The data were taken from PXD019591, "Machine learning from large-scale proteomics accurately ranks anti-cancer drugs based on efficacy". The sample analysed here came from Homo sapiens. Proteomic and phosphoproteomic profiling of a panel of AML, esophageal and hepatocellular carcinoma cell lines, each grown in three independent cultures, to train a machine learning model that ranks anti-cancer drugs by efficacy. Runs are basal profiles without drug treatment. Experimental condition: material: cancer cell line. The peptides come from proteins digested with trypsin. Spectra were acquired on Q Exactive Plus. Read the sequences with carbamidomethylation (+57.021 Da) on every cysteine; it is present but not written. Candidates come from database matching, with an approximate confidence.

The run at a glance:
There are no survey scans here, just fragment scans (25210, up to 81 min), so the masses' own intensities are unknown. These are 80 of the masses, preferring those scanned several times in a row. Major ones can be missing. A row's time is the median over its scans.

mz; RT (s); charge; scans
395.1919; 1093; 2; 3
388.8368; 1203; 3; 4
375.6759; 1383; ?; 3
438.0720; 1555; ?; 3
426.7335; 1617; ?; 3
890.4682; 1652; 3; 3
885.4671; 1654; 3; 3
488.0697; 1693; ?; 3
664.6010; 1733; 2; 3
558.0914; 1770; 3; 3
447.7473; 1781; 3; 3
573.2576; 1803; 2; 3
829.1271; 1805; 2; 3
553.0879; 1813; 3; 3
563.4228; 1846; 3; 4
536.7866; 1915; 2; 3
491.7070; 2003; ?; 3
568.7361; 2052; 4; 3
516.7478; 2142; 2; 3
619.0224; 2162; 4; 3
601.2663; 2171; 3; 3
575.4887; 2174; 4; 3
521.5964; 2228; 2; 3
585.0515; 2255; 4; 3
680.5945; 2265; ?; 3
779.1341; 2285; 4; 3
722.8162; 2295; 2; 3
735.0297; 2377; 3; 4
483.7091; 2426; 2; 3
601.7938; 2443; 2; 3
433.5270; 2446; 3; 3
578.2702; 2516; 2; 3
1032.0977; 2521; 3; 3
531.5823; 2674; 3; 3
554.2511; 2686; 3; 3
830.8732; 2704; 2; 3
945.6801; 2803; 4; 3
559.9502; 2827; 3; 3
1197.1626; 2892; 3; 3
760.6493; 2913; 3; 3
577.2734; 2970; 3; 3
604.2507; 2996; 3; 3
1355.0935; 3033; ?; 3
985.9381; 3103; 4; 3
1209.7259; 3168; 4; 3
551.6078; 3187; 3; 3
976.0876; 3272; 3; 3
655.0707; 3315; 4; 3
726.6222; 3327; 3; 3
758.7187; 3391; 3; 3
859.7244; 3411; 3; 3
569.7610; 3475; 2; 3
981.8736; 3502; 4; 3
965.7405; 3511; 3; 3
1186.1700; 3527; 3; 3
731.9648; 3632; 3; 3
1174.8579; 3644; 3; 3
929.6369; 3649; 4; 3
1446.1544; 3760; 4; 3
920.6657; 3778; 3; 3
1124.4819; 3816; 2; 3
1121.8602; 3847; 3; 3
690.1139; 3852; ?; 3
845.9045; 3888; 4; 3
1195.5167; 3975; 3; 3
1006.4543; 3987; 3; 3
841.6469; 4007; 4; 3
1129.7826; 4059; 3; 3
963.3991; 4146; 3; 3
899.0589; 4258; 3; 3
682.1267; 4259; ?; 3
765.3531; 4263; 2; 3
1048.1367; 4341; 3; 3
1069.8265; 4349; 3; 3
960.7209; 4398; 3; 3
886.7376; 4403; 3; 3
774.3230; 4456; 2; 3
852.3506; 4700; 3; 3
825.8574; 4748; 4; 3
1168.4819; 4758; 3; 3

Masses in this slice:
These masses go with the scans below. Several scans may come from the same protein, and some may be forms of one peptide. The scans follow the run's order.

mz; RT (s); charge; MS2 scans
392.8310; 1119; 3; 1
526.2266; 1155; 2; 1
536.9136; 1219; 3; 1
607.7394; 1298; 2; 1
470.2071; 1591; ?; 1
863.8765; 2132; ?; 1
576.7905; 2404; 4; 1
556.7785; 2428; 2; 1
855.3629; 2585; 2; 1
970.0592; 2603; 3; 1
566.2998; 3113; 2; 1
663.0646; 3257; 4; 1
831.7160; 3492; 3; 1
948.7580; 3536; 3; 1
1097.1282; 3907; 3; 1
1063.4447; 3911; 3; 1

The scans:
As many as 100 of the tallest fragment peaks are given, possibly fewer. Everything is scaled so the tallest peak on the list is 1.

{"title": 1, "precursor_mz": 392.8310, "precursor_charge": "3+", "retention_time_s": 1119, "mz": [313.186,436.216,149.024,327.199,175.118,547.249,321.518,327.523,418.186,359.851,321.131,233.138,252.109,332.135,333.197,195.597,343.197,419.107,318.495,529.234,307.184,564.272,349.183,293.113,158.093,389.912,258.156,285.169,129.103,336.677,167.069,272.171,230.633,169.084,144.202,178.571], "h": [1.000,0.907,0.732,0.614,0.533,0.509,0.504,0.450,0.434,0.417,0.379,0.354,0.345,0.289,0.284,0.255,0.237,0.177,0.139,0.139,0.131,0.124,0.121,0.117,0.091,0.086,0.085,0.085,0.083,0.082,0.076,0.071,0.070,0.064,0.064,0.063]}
Fragment assignments: {"175.118": "y(1)", "349.183": "y(3)", "436.216": "y(4)", "564.272": "y(5)", "252.109": "b(2)", "419.107": "b(3)", "158.093": "y(1)-NH3", "547.249": "y(5)-NH3", "321.131": "b(3)-H3PO4", "418.186": "b(4)-H3PO4"}
Peptide matches:
1. NHS(ph)PPQSSSR, 0.99
Source protein: RNA-binding protein 26 (RBM26, Q5T8P6)

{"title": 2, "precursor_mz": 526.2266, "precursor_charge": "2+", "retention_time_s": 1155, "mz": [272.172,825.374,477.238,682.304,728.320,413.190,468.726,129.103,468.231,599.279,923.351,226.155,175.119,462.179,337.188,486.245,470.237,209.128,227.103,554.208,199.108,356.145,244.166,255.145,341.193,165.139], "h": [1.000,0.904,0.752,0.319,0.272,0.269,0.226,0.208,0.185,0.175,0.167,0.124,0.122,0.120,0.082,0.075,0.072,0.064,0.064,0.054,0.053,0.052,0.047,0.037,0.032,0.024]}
Fragment assignments: {"175.119": "y(1)", "272.172": "y(2)", "923.351": "y(7)", "462.179": "y(7)++", "226.155": "b(2)", "255.145": "y(2)-NH3", "341.193": "y(3)-H3PO4", "470.237": "y(4)-H3PO4", "599.279": "y(5)-H3PO4", "728.320": "y(6)-H3PO4", "825.374": "y(7)-H3PO4", "413.190": "y(7)-H3PO4++", "209.128": "b(2)-NH3", "337.188": "b(3)-H2O", "682.304": "b(6)-H3PO4", "477.238": "p-H3PO4++", "199.108": "int(PE-CO)", "227.103": "int(PE)", "356.145": "int(PEE)"}
Peptide matches:
1. KPEEES(ph)PR, 0.99
Source protein: Nuclear autoantigenic sperm protein (NASP, P49321)

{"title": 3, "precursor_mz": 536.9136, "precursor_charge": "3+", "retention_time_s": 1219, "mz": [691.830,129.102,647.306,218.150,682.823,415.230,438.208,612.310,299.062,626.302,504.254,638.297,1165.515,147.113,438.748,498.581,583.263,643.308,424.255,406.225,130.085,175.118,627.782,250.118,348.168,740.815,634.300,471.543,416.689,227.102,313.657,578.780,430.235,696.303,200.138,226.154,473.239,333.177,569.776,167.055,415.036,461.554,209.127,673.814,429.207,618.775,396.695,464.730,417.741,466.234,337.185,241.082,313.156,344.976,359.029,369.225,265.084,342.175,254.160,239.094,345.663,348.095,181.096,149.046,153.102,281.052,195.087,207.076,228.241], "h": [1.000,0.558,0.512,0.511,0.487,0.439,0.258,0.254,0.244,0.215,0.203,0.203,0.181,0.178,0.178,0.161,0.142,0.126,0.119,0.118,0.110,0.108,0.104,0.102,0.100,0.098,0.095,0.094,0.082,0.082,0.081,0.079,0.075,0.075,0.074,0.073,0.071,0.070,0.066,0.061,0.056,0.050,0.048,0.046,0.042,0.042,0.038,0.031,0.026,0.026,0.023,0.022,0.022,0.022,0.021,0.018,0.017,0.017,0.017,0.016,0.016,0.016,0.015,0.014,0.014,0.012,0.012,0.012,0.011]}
Fragment assignments: {"147.113": "y(1)", "218.150": "y(2)", "333.177": "y(3)", "415.230": "y(7)++", "740.815": "y(12)++", "226.154": "b(2)", "696.303": "b(11)++", "129.102": "y(1)-H2O", "130.085": "y(1)-NH3", "200.138": "y(2)-H2O", "406.225": "y(7)-H2O++", "578.780": "y(10)-H3PO4++", "643.308": "y(11)-H3PO4++", "691.830": "y(12)-H3PO4++", "209.127": "b(2)-NH3", "337.185": "b(3)-H2O", "466.234": "b(4)-H2O", "647.306": "b(11)-H3PO4++", "682.823": "b(12)-H3PO4++", "504.254": "p-H3PO4+++", "227.102": "int(PE)", "254.160": "int(PR)", "612.310": "int(PRKDD)"}
Peptide matches:
1. KPEEES(ph)PRKDDAK, 0.99
Source protein: Nuclear autoantigenic sperm protein (NASP, P49321)

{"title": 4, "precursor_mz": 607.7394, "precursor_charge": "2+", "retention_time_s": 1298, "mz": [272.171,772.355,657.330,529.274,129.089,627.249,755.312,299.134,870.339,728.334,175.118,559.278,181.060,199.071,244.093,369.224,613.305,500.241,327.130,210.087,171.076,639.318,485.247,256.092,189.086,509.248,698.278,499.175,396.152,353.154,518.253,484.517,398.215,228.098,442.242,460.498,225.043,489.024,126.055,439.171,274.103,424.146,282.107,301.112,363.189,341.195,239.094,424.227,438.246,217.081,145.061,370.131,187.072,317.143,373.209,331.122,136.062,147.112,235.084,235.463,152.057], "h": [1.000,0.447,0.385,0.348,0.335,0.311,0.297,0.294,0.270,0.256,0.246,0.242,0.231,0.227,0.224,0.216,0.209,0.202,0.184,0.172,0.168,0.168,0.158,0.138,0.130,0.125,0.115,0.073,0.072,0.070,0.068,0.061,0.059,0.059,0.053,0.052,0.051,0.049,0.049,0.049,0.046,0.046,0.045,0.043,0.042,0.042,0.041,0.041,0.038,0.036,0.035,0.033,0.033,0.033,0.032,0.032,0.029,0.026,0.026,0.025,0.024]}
Fragment assignments: {"175.118": "y(1)", "272.171": "y(2)", "439.171": "y(3)", "627.249": "y(5)", "698.278": "y(6)", "755.312": "y(7)", "870.339": "y(8)", "217.081": "b(2)", "274.103": "b(3)", "341.195": "y(3)-H3PO4", "442.242": "y(4)-H3PO4", "529.274": "y(5)-H3PO4", "657.330": "y(7)-H3PO4", "772.355": "y(8)-H3PO4", "199.071": "b(2)-H2O", "256.092": "b(3)-H2O", "327.130": "b(4)-H2O", "499.175": "b(6)-H2O", "189.086": "a(2)", "145.061": "int(SG)", "187.072": "int(AD)", "244.093": "int(GAD)", "301.112": "int(GADG)", "317.143": "int(GAST)", "331.122": "int(SGAD)"}
Peptide matches:
1. ESGADGASTS(ph)PR, 0.99
Source protein: Transcriptional adapter 3 (TADA3, O75528)

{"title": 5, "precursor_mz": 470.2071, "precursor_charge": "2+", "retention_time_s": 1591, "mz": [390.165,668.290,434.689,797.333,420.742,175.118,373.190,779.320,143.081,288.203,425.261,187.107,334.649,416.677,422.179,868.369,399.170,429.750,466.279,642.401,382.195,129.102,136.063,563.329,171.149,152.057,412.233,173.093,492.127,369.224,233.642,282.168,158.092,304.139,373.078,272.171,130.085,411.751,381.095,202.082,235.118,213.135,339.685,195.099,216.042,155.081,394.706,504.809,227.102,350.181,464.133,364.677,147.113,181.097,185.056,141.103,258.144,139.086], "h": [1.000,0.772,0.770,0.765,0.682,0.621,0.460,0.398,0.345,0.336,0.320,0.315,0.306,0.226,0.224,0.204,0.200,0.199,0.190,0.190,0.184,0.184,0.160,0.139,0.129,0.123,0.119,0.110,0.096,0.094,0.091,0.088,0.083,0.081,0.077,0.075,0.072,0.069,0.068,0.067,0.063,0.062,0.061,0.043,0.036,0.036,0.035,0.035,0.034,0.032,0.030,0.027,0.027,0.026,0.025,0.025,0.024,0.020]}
Fragment assignments: {"175.118": "y(1)", "288.203": "y(2)", "425.261": "y(3)", "668.290": "y(4)", "334.649": "y(4)++", "797.333": "y(5)", "399.170": "y(5)++", "868.369": "y(6)", "434.689": "y(6)++", "143.081": "b(2)", "158.092": "y(1)-NH3", "779.320": "y(5)-H2O", "390.165": "y(5)-H2O++", "373.078": "int(EY(ph))", "381.095": "int(Y(ph)H)", "216.042": "Y(ph) immonium"}
Peptide matches:
1. AAEY(ph)HLR, 0.99
Source protein: G-protein-signaling modulator 1 (GPSM1, Q86YR5)

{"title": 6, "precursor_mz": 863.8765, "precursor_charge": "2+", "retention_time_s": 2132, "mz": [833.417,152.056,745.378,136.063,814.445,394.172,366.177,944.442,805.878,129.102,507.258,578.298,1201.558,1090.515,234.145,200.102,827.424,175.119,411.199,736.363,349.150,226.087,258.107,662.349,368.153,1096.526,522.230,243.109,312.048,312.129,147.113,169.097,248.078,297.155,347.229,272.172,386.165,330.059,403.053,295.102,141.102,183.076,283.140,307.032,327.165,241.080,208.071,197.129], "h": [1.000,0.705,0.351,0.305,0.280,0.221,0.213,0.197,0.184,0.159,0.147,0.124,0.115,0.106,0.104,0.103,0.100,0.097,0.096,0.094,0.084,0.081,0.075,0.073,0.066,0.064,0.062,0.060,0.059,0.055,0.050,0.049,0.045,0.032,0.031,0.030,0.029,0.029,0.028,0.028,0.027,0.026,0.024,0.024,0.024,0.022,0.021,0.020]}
Fragment assignments: {"147.113": "y(1)", "234.145": "y(2)", "347.229": "y(3)", "507.258": "y(4)", "578.298": "y(5)", "736.363": "y(7)", "833.417": "y(8)", "1090.515": "y(10)", "243.109": "b(2)", "129.102": "y(1)-H2O", "944.442": "y(9)-NH3", "1201.558": "y(11)-NH3", "312.129": "b(3)-H3PO4", "411.199": "b(4)-H3PO4", "283.140": "int(QPG)", "327.165": "int(PGTA)", "368.153": "int(QEQ-H2O)", "386.165": "int(QEQ)"}
Peptide matches:
1. QNS(ph)VQEQPGTACLSK, 0.99
Source protein: Anillin (ANLN, Q9NQW6)

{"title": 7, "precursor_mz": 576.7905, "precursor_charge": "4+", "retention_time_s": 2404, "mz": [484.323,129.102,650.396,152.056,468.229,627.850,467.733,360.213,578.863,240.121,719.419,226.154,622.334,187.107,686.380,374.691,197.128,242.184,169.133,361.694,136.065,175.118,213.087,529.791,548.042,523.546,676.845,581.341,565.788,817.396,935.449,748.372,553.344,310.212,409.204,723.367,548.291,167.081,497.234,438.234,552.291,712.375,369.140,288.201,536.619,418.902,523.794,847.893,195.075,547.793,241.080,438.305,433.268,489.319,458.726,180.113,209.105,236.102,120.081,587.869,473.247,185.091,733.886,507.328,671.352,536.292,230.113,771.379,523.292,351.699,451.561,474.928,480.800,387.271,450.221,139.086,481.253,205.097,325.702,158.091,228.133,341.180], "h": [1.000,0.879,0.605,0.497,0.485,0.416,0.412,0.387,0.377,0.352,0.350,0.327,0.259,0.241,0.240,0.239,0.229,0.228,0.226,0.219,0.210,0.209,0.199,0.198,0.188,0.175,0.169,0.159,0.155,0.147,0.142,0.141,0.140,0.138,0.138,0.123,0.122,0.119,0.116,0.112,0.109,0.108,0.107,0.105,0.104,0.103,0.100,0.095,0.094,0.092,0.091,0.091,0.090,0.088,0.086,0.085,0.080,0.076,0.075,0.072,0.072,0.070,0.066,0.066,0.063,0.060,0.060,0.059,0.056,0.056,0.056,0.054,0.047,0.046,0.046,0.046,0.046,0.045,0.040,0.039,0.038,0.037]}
Fragment assignments: {"175.118": "y(1)", "288.201": "y(2)", "387.271": "y(3)", "484.323": "y(4)", "748.372": "y(6)", "374.691": "y(6)++", "676.845": "y(11)++", "451.561": "y(11)+++", "158.091": "y(1)-NH3", "553.344": "y(5)-H3PO4", "650.396": "y(6)-H3PO4", "325.702": "y(6)-H3PO4++", "817.396": "y(7)-H3PO4", "409.204": "y(7)-H3PO4++", "473.247": "y(8)-H3PO4++", "529.791": "y(9)-H3PO4++", "627.850": "y(11)-H3PO4++", "733.886": "y(13)-H3PO4++", "241.080": "b(2)-NH3", "369.140": "b(3)-H2O", "497.234": "b(4)-H2O", "723.367": "b(6)-NH3", "361.694": "b(6)-H2O++", "935.449": "b(8)-NH3", "467.733": "b(8)-H2O++", "468.229": "b(8)-NH3++", "565.788": "b(10)-H2O++", "622.334": "b(11)-H2O++", "686.380": "b(12)-H2O++", "230.113": "a(2)", "552.291": "p-H3PO4++++", "169.133": "int(PV-CO)", "185.091": "int(PD-CO)", "197.128": "int(PV)", "213.087": "int(PD)", "226.154": "int(KP)", "242.184": "int(LK)", "310.212": "int(PVL)", "341.180": "int(KPD)", "438.234": "int(PKPD)", "438.305": "int(PVLK)"}
Peptide matches:
1. QEEKPKPDPVLKS(ph)PS(ph)PVLR, 0.99
Source protein: Eukaryotic translation initiation factor 4 gamma 3 (EIF4G3, O43432)

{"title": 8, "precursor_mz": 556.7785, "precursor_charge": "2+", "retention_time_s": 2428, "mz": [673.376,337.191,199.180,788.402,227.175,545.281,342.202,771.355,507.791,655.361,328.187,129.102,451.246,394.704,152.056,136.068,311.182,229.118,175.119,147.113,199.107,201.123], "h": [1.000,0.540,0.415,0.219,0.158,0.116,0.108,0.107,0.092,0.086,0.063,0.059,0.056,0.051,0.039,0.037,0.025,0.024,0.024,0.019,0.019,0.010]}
Fragment assignments: no assignments
Peptide matches: unknown

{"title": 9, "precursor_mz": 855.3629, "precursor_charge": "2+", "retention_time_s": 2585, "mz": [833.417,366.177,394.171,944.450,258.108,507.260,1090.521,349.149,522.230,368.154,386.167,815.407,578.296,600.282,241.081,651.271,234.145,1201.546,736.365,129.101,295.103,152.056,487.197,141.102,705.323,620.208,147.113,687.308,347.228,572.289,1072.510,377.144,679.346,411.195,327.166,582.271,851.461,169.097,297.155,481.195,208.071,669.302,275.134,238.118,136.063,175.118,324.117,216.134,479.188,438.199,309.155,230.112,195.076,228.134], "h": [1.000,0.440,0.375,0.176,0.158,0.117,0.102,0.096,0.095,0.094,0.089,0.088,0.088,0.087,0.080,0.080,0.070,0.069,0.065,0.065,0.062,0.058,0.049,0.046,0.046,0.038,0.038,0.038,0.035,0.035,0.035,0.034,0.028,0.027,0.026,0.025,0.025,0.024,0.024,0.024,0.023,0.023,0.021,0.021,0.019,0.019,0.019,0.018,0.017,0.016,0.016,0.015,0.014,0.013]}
Relative to scan 6, the neutral mass is about 17.03 Da lighter. Recurring here: scan 6's y(1), y(2), y(3), y(4), y(5), y(7), y(8) and y(10).
Fragment assignments: {"147.113": "y(1)", "234.145": "y(2)", "347.228": "y(3)", "507.260": "y(4)", "578.296": "y(5)", "679.346": "y(6)", "736.365": "y(7)", "833.417": "y(8)", "1090.521": "y(10)", "620.208": "b(5)", "129.101": "y(1)-H2O", "216.134": "y(2)-H2O", "815.407": "y(8)-H2O", "944.450": "y(9)-NH3", "1072.510": "y(10)-H2O", "1201.546": "y(11)-NH3", "208.071": "b(2)-H2O", "295.103": "b(3)-H3PO4", "394.171": "b(4)-H3PO4", "522.230": "b(5)-H3PO4", "651.271": "b(6)-H3PO4", "228.134": "int(VQ)", "230.112": "int(GTA)", "258.108": "int(QE)", "327.166": "int(PGTA)", "368.154": "int(QEQ-H2O)", "386.167": "int(QEQ)", "487.197": "int(PGTAC)", "600.282": "int(PGTACL)"}
Peptide matches:
1. (pyro)-QNS(ph)VQEQPGTACLSK, 0.99
Source protein: Anillin (ANLN, Q9NQW6)

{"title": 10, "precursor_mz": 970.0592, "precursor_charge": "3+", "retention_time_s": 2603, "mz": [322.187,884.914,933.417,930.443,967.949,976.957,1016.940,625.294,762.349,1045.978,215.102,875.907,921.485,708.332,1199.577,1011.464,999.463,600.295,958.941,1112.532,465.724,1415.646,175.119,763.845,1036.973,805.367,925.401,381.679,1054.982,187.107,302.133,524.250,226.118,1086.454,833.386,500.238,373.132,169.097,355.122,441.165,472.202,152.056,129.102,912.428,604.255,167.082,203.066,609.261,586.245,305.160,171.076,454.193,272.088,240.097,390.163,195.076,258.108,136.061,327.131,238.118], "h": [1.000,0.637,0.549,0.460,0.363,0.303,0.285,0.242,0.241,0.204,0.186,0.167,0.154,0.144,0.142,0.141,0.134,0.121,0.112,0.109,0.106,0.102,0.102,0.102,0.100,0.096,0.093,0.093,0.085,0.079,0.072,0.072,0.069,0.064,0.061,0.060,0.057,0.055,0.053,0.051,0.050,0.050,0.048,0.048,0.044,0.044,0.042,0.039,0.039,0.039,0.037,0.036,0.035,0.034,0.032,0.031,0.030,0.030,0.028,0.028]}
Fragment assignments: {"175.119": "y(1)", "322.187": "y(2)", "524.250": "y(4)", "625.294": "y(5)", "762.349": "y(6)", "381.679": "y(6)++", "833.386": "y(7)", "930.443": "y(8)", "465.724": "y(8)++", "215.102": "b(2)", "302.133": "b(3)", "604.255": "b(6)", "305.160": "y(2)-NH3", "912.428": "y(8)-H2O", "999.463": "y(9)-H3PO4", "500.238": "y(9)-H3PO4++", "1199.577": "y(11)-H3PO4", "600.295": "y(11)-H3PO4++", "1415.646": "y(13)-H3PO4", "708.332": "y(13)-H3PO4++", "884.914": "y(16)-H3PO4++", "976.957": "y(18)-H3PO4++", "1016.940": "y(18)-H2O++", "472.202": "b(5)-H2O", "586.245": "b(6)-H2O", "187.107": "a(2)", "169.097": "int(PA)", "203.066": "int(DS)", "226.118": "int(PQ)", "390.163": "int(SSTN)", "609.261": "int(PAHTSD)"}
Peptide matches:
1. VDSSTNSS(ph)PSPQQSESLS(ph)PAHTSDFR, 0.50
2. VDSSTNSSPS(ph)PQQSESLS(ph)PAHTSDFR, 0.35
3. VDSSTNS(ph)SPSPQQSESLS(ph)PAHTSDFR, 0.10
Source protein: B-cell CLL/lymphoma 7 protein family member B (BCL7B, Q9BQE9)

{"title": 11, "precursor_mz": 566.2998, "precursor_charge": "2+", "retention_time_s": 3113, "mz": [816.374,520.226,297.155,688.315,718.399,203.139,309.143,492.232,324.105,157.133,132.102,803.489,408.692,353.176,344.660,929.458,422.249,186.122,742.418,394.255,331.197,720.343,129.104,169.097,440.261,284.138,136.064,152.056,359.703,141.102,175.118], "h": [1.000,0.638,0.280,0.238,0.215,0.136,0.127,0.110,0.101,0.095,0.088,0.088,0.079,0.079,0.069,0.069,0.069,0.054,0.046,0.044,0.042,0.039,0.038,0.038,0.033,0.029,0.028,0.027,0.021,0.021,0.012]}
Fragment assignments: {"132.102": "y(1)", "203.139": "y(2)", "324.105": "b(2)", "520.226": "b(4)", "309.143": "b(5)++", "688.315": "b(6)", "344.660": "b(6)++", "816.374": "b(7)", "408.692": "b(7)++", "929.458": "b(8)", "422.249": "b(4)-H3PO4", "718.399": "b(7)-H3PO4", "359.703": "b(7)-H3PO4++", "492.232": "a(4)", "141.102": "int(PA-CO)", "169.097": "int(PA)", "297.155": "int(PAQ)"}
Peptide matches:
1. RS(ph)PVPAQIAI, 0.99
Source protein: Eukaryotic translation initiation factor 4 gamma 3 (EIF4G3, O43432)

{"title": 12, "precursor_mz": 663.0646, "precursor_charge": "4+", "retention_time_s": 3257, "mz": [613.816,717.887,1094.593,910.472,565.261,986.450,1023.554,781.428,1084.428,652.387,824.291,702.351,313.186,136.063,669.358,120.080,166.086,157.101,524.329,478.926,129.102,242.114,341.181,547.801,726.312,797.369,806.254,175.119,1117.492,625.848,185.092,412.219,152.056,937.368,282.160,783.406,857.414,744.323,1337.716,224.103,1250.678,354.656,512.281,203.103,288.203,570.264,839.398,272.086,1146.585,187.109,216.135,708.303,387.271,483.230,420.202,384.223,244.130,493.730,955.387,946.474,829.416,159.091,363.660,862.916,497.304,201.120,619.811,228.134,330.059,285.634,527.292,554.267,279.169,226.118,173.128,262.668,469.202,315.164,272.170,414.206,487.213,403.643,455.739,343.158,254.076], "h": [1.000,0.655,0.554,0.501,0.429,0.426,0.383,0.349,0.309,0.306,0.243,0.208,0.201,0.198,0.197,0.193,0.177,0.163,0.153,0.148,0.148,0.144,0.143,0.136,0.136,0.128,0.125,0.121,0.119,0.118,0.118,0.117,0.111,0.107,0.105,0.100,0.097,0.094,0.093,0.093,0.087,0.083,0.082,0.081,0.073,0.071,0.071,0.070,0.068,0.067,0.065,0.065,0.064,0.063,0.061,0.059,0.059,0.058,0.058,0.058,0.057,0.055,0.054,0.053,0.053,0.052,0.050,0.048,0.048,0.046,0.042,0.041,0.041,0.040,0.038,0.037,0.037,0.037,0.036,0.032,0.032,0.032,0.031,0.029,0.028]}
Fragment assignments: {"175.119": "y(1)", "288.203": "y(2)", "387.271": "y(3)", "524.329": "y(4)", "262.668": "y(4)++", "652.387": "y(6)", "781.428": "y(7)", "910.472": "y(8)", "455.739": "y(8)++", "1023.554": "y(9)", "512.281": "y(9)++", "1094.593": "y(10)", "547.801": "y(10)++", "1250.678": "y(12)", "625.848": "y(12)++", "1337.716": "y(13)", "669.358": "y(13)++", "717.887": "y(14)++", "478.926": "y(14)+++", "783.406": "y(15)++", "414.206": "b(3)", "955.387": "b(8)", "1084.428": "b(9)", "483.230": "b(4)-H3PO4", "570.264": "b(5)-H3PO4", "285.634": "b(5)-H3PO4++", "744.323": "b(7)-H3PO4", "824.291": "b(7)-H2O", "857.414": "b(8)-H3PO4", "937.368": "b(8)-H2O", "986.450": "b(9)-H3PO4", "493.730": "b(9)-H3PO4++", "1117.492": "b(10)-H3PO4", "185.092": "int(PS)", "224.103": "int(PSG-H2O)", "226.118": "int(SGV-H2O)", "228.134": "int(GVA)", "242.114": "int(PSG)", "244.130": "int(SGV)", "315.164": "int(SGVA)", "341.181": "int(PSGV)", "412.219": "int(PSGVA)"}
Peptide matches:
1. RQES(ph)SSSLEMPSGVALEEGAHVLR, 0.60
2. RQESS(ph)SSLEMPSGVALEEGAHVLR, 0.35
Source protein: Trafficking protein particle complex subunit 10 (TRAPPC10, P48553)

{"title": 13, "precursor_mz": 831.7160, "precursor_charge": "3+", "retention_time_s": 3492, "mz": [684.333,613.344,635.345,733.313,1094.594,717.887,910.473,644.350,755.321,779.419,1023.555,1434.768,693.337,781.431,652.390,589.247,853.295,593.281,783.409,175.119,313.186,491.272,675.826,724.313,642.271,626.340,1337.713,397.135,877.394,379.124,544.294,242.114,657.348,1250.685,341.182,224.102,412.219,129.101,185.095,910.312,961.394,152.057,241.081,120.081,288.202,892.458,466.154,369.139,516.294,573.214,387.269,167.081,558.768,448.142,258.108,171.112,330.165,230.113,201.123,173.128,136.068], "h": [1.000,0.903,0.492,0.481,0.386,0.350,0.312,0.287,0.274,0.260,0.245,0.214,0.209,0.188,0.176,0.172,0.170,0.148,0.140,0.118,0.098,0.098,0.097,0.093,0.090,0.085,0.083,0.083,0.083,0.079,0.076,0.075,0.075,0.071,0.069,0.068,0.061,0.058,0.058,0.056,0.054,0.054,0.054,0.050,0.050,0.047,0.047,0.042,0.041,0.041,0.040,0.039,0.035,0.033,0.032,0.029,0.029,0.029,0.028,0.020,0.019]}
Fragment assignments: {"175.119": "y(1)", "288.202": "y(2)", "387.269": "y(3)", "652.390": "y(6)", "781.431": "y(7)", "910.473": "y(8)", "1023.555": "y(9)", "1094.594": "y(10)", "1250.685": "y(12)", "1337.713": "y(13)", "1434.768": "y(14)", "717.887": "y(14)++", "783.409": "y(15)++", "258.108": "b(2)", "892.458": "y(8)-H2O", "241.081": "b(2)-NH3", "910.312": "b(8)-H2O", "961.394": "b(9)-H3PO4", "230.113": "a(2)", "224.102": "int(PSG-H2O)", "242.114": "int(PSG)", "330.165": "int(SLE)", "341.182": "int(PSGV)", "412.219": "int(PSGVA)"}
Peptide matches:
1. QESS(ph)SSLEMPSGVALEEGAHVLR, 0.25
2. QES(ph)SSSLEMPSGVALEEGAHVLR, 0.25
3. QESSSS(ph)LEMPSGVALEEGAHVLR, 0.25
4. QESSS(ph)SLEMPSGVALEEGAHVLR, 0.25
Source protein: Trafficking protein particle complex subunit 10 (TRAPPC10, P48553)

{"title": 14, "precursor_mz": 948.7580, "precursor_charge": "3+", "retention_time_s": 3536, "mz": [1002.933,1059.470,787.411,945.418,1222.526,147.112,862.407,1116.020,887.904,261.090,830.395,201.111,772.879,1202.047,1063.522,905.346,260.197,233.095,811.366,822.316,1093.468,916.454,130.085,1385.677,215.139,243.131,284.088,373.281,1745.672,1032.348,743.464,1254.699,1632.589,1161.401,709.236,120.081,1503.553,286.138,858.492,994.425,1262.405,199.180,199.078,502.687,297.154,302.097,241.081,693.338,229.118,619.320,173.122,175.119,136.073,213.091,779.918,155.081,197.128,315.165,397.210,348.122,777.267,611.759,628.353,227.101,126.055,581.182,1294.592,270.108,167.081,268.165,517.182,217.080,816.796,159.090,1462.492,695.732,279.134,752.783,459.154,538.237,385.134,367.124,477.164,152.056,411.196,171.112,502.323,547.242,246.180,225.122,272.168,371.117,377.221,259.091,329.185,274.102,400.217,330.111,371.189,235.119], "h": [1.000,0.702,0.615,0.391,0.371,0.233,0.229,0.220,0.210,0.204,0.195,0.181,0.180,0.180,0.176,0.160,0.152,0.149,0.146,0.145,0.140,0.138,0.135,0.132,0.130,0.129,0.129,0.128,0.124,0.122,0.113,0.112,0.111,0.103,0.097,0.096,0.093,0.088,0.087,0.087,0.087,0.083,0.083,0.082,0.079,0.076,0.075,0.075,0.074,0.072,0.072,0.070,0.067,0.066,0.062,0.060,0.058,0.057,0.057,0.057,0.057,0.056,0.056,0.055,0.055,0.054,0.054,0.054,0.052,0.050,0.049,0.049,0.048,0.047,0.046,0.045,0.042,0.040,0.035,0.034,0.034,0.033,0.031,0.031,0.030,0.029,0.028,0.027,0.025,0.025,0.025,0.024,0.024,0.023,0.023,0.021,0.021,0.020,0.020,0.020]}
Fragment assignments: {"147.112": "y(1)", "246.180": "y(2)", "377.221": "y(3)", "619.320": "y(5)", "787.411": "y(7)", "916.454": "y(8)", "1063.522": "y(9)", "1294.592": "y(11)", "709.236": "b(5)", "822.316": "b(6)", "1093.468": "b(9)", "547.242": "b(9)++", "611.759": "b(10)++", "811.366": "b(14)++", "130.085": "y(1)-NH3", "905.346": "b(7)-H2O", "538.237": "b(9)-H2O++", "371.189": "int(EQL)", "400.217": "int(ITNA)", "411.196": "int(PANQ)", "120.081": "F immonium", "136.073": "Y immonium"}
Peptide matches:
1. AY(ph)HEQLTVAEITNACFEPANQMVK, 0.99
Source protein: Tubulin alpha-1C chain (TUBA1C, Q9BQE3)

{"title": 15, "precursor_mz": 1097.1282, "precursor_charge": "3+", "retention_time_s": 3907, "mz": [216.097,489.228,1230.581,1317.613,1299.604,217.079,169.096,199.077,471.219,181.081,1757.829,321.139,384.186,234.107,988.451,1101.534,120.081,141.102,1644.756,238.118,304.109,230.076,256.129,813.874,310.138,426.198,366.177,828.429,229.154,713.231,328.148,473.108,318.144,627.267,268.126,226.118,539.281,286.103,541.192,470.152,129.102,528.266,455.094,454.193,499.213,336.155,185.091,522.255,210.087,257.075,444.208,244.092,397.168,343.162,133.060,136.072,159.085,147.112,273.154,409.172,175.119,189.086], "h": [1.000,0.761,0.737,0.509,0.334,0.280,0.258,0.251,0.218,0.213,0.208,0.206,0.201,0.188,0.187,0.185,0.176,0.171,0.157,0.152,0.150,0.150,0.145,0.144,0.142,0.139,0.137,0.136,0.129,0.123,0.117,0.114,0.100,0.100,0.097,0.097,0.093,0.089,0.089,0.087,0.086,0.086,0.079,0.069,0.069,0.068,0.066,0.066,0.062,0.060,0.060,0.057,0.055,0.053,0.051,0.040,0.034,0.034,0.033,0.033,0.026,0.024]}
Fragment assignments: {"234.107": "y(2)", "321.139": "y(3)", "489.228": "y(5)", "189.086": "b(2)", "336.155": "b(3)", "828.429": "b(7)", "988.451": "b(8)", "1101.534": "b(9)", "1230.581": "b(10)", "1317.613": "b(11)", "1644.756": "b(14)", "1757.829": "b(15)", "216.097": "y(2)-H2O", "217.079": "y(2)-NH3", "304.109": "y(3)-NH3", "471.219": "y(5)-H2O", "318.144": "b(3)-H2O", "1299.604": "b(11)-H2O", "813.874": "b(14)-H2O++", "141.102": "int(PA-CO)", "169.096": "int(PA)", "185.091": "int(SP)", "238.118": "int(PAS-H2O)", "244.092": "int(AGD)", "256.129": "int(PAS)", "310.138": "int(PTE-H2O)", "328.148": "int(PTE)", "384.186": "int(PASQ)", "528.266": "int(PTELS)", "120.081": "F immonium"}
Peptide matches:
1. TSFLELHCLESPTELSQSSDS(ph)EAGDPASQS, 0.30
2. TSFLELHCLESPTELSQSS(ph)DSEAGDPASQS, 0.25
3. TSFLELHCLESPTELSQS(ph)SDSEAGDPASQS, 0.25
4. TSFLELHCLESPTELS(ph)QSSDSEAGDPASQS, 0.10
Source protein: Cytochrome b-245 chaperone 1 (CYBC1, Q9BQA9)

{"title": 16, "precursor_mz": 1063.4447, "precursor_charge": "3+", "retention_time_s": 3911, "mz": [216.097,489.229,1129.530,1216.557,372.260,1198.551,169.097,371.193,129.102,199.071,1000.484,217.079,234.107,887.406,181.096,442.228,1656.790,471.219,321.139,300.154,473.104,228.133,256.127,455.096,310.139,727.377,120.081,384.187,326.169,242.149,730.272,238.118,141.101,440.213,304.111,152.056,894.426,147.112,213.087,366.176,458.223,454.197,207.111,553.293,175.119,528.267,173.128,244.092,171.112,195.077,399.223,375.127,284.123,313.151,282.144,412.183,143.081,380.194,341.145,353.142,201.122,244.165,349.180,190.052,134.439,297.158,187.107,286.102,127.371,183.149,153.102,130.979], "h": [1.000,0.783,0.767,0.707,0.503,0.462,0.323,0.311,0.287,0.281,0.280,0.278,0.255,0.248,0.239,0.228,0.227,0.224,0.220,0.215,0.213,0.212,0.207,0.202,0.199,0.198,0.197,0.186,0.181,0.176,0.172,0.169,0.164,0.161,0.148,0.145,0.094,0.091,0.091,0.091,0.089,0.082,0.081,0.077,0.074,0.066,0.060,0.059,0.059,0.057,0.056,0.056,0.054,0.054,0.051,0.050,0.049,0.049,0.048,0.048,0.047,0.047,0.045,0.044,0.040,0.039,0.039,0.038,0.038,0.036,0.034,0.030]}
Fragment assignments: {"234.107": "y(2)", "321.139": "y(3)", "489.229": "y(5)", "727.377": "b(6)", "887.406": "b(7)", "1000.484": "b(8)", "1129.530": "b(9)", "1216.557": "b(10)", "1656.790": "b(14)", "216.097": "y(2)-H2O", "217.079": "y(2)-NH3", "304.111": "y(3)-NH3", "471.219": "y(5)-H2O", "1198.551": "b(10)-H2O", "207.111": "a(2)", "141.101": "int(PA-CO)", "169.097": "int(PA)", "173.128": "int(LS-CO)", "201.122": "int(LS)", "213.087": "int(DP)", "238.118": "int(PAS-H2O)", "244.092": "int(AGD)", "256.127": "int(PAS)", "284.123": "int(DPA)", "341.145": "int(AGDP)", "380.194": "int(ELH)", "384.187": "int(PASQ)", "458.223": "int(ELSQ)", "528.267": "int(PTELS)", "120.081": "F immonium"}
Peptide matches:
1. SFLELHCLESPTELSQSSDS(ph)EAGDPASQS, 0.30
2. SFLELHCLESPTELSQSS(ph)DSEAGDPASQS, 0.25
3. SFLELHCLESPTELSQS(ph)SDSEAGDPASQS, 0.25
4. SFLELHCLESPTELS(ph)QSSDSEAGDPASQS, 0.10
Source protein: Cytochrome b-245 chaperone 1 (CYBC1, Q9BQA9)

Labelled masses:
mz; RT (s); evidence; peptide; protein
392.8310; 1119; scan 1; NHS(ph)PPQSSSR; RBM26
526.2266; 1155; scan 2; KPEEES(ph)PR; NASP
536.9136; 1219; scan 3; KPEEES(ph)PRKDDAK; NASP
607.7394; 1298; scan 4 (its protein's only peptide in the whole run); ESGADGASTS(ph)PR; TADA3 (rests on one peptide)
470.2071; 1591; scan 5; AAEY(ph)HLR; GPSM1
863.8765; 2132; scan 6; QNS(ph)VQEQPGTACLSK; ANLN
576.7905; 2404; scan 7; QEEKPKPDPVLKS(ph)PS(ph)PVLR; EIF4G3
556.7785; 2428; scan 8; not assigned; -
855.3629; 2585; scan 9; (pyro)-QNS(ph)VQEQPGTACLSK; ANLN
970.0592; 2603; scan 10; VDSSTNSS(ph)PSPQQSESLS(ph)PAHTSDFR (site uncertain); BCL7B
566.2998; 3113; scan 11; RS(ph)PVPAQIAI; EIF4G3
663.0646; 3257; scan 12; RQES(ph)SSSLEMPSGVALEEGAHVLR (site uncertain); TRAPPC10
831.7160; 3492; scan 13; QESS(ph)SSLEMPSGVALEEGAHVLR (site uncertain); TRAPPC10
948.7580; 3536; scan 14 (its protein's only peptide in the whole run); AY(ph)HEQLTVAEITNACFEPANQMVK; TUBA1C (rests on one peptide)
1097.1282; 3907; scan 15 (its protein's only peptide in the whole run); TSFLELHCLESPTELSQSSDS(ph)EAGDPASQS (site uncertain); CYBC1 (rests on one peptide)
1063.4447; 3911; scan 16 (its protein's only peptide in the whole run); SFLELHCLESPTELSQSSDS(ph)EAGDPASQS (site uncertain); CYBC1 (rests on one peptide)

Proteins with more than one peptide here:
- Scans 2 and 3: 2 peptides of Nuclear autoantigenic sperm protein (NASP, P49321). These scans cover residues 721-733 of its 788 residues.
- Scans 7 and 11: 2 peptides of Eukaryotic translation initiation factor 4 gamma 3 (EIF4G3, O43432). These scans cover residues 218-236 and 494-503 of its 1585 residues.
- Scans 12 and 13: 2 peptides of Trafficking protein particle complex subunit 10 (TRAPPC10, P48553). These scans cover residues 705-728 of its 1259 residues.
- Scans 15 and 16: 2 peptides of Cytochrome b-245 chaperone 1 (CYBC1, Q9BQA9). These scans cover residues 158-187 of its 187 residues.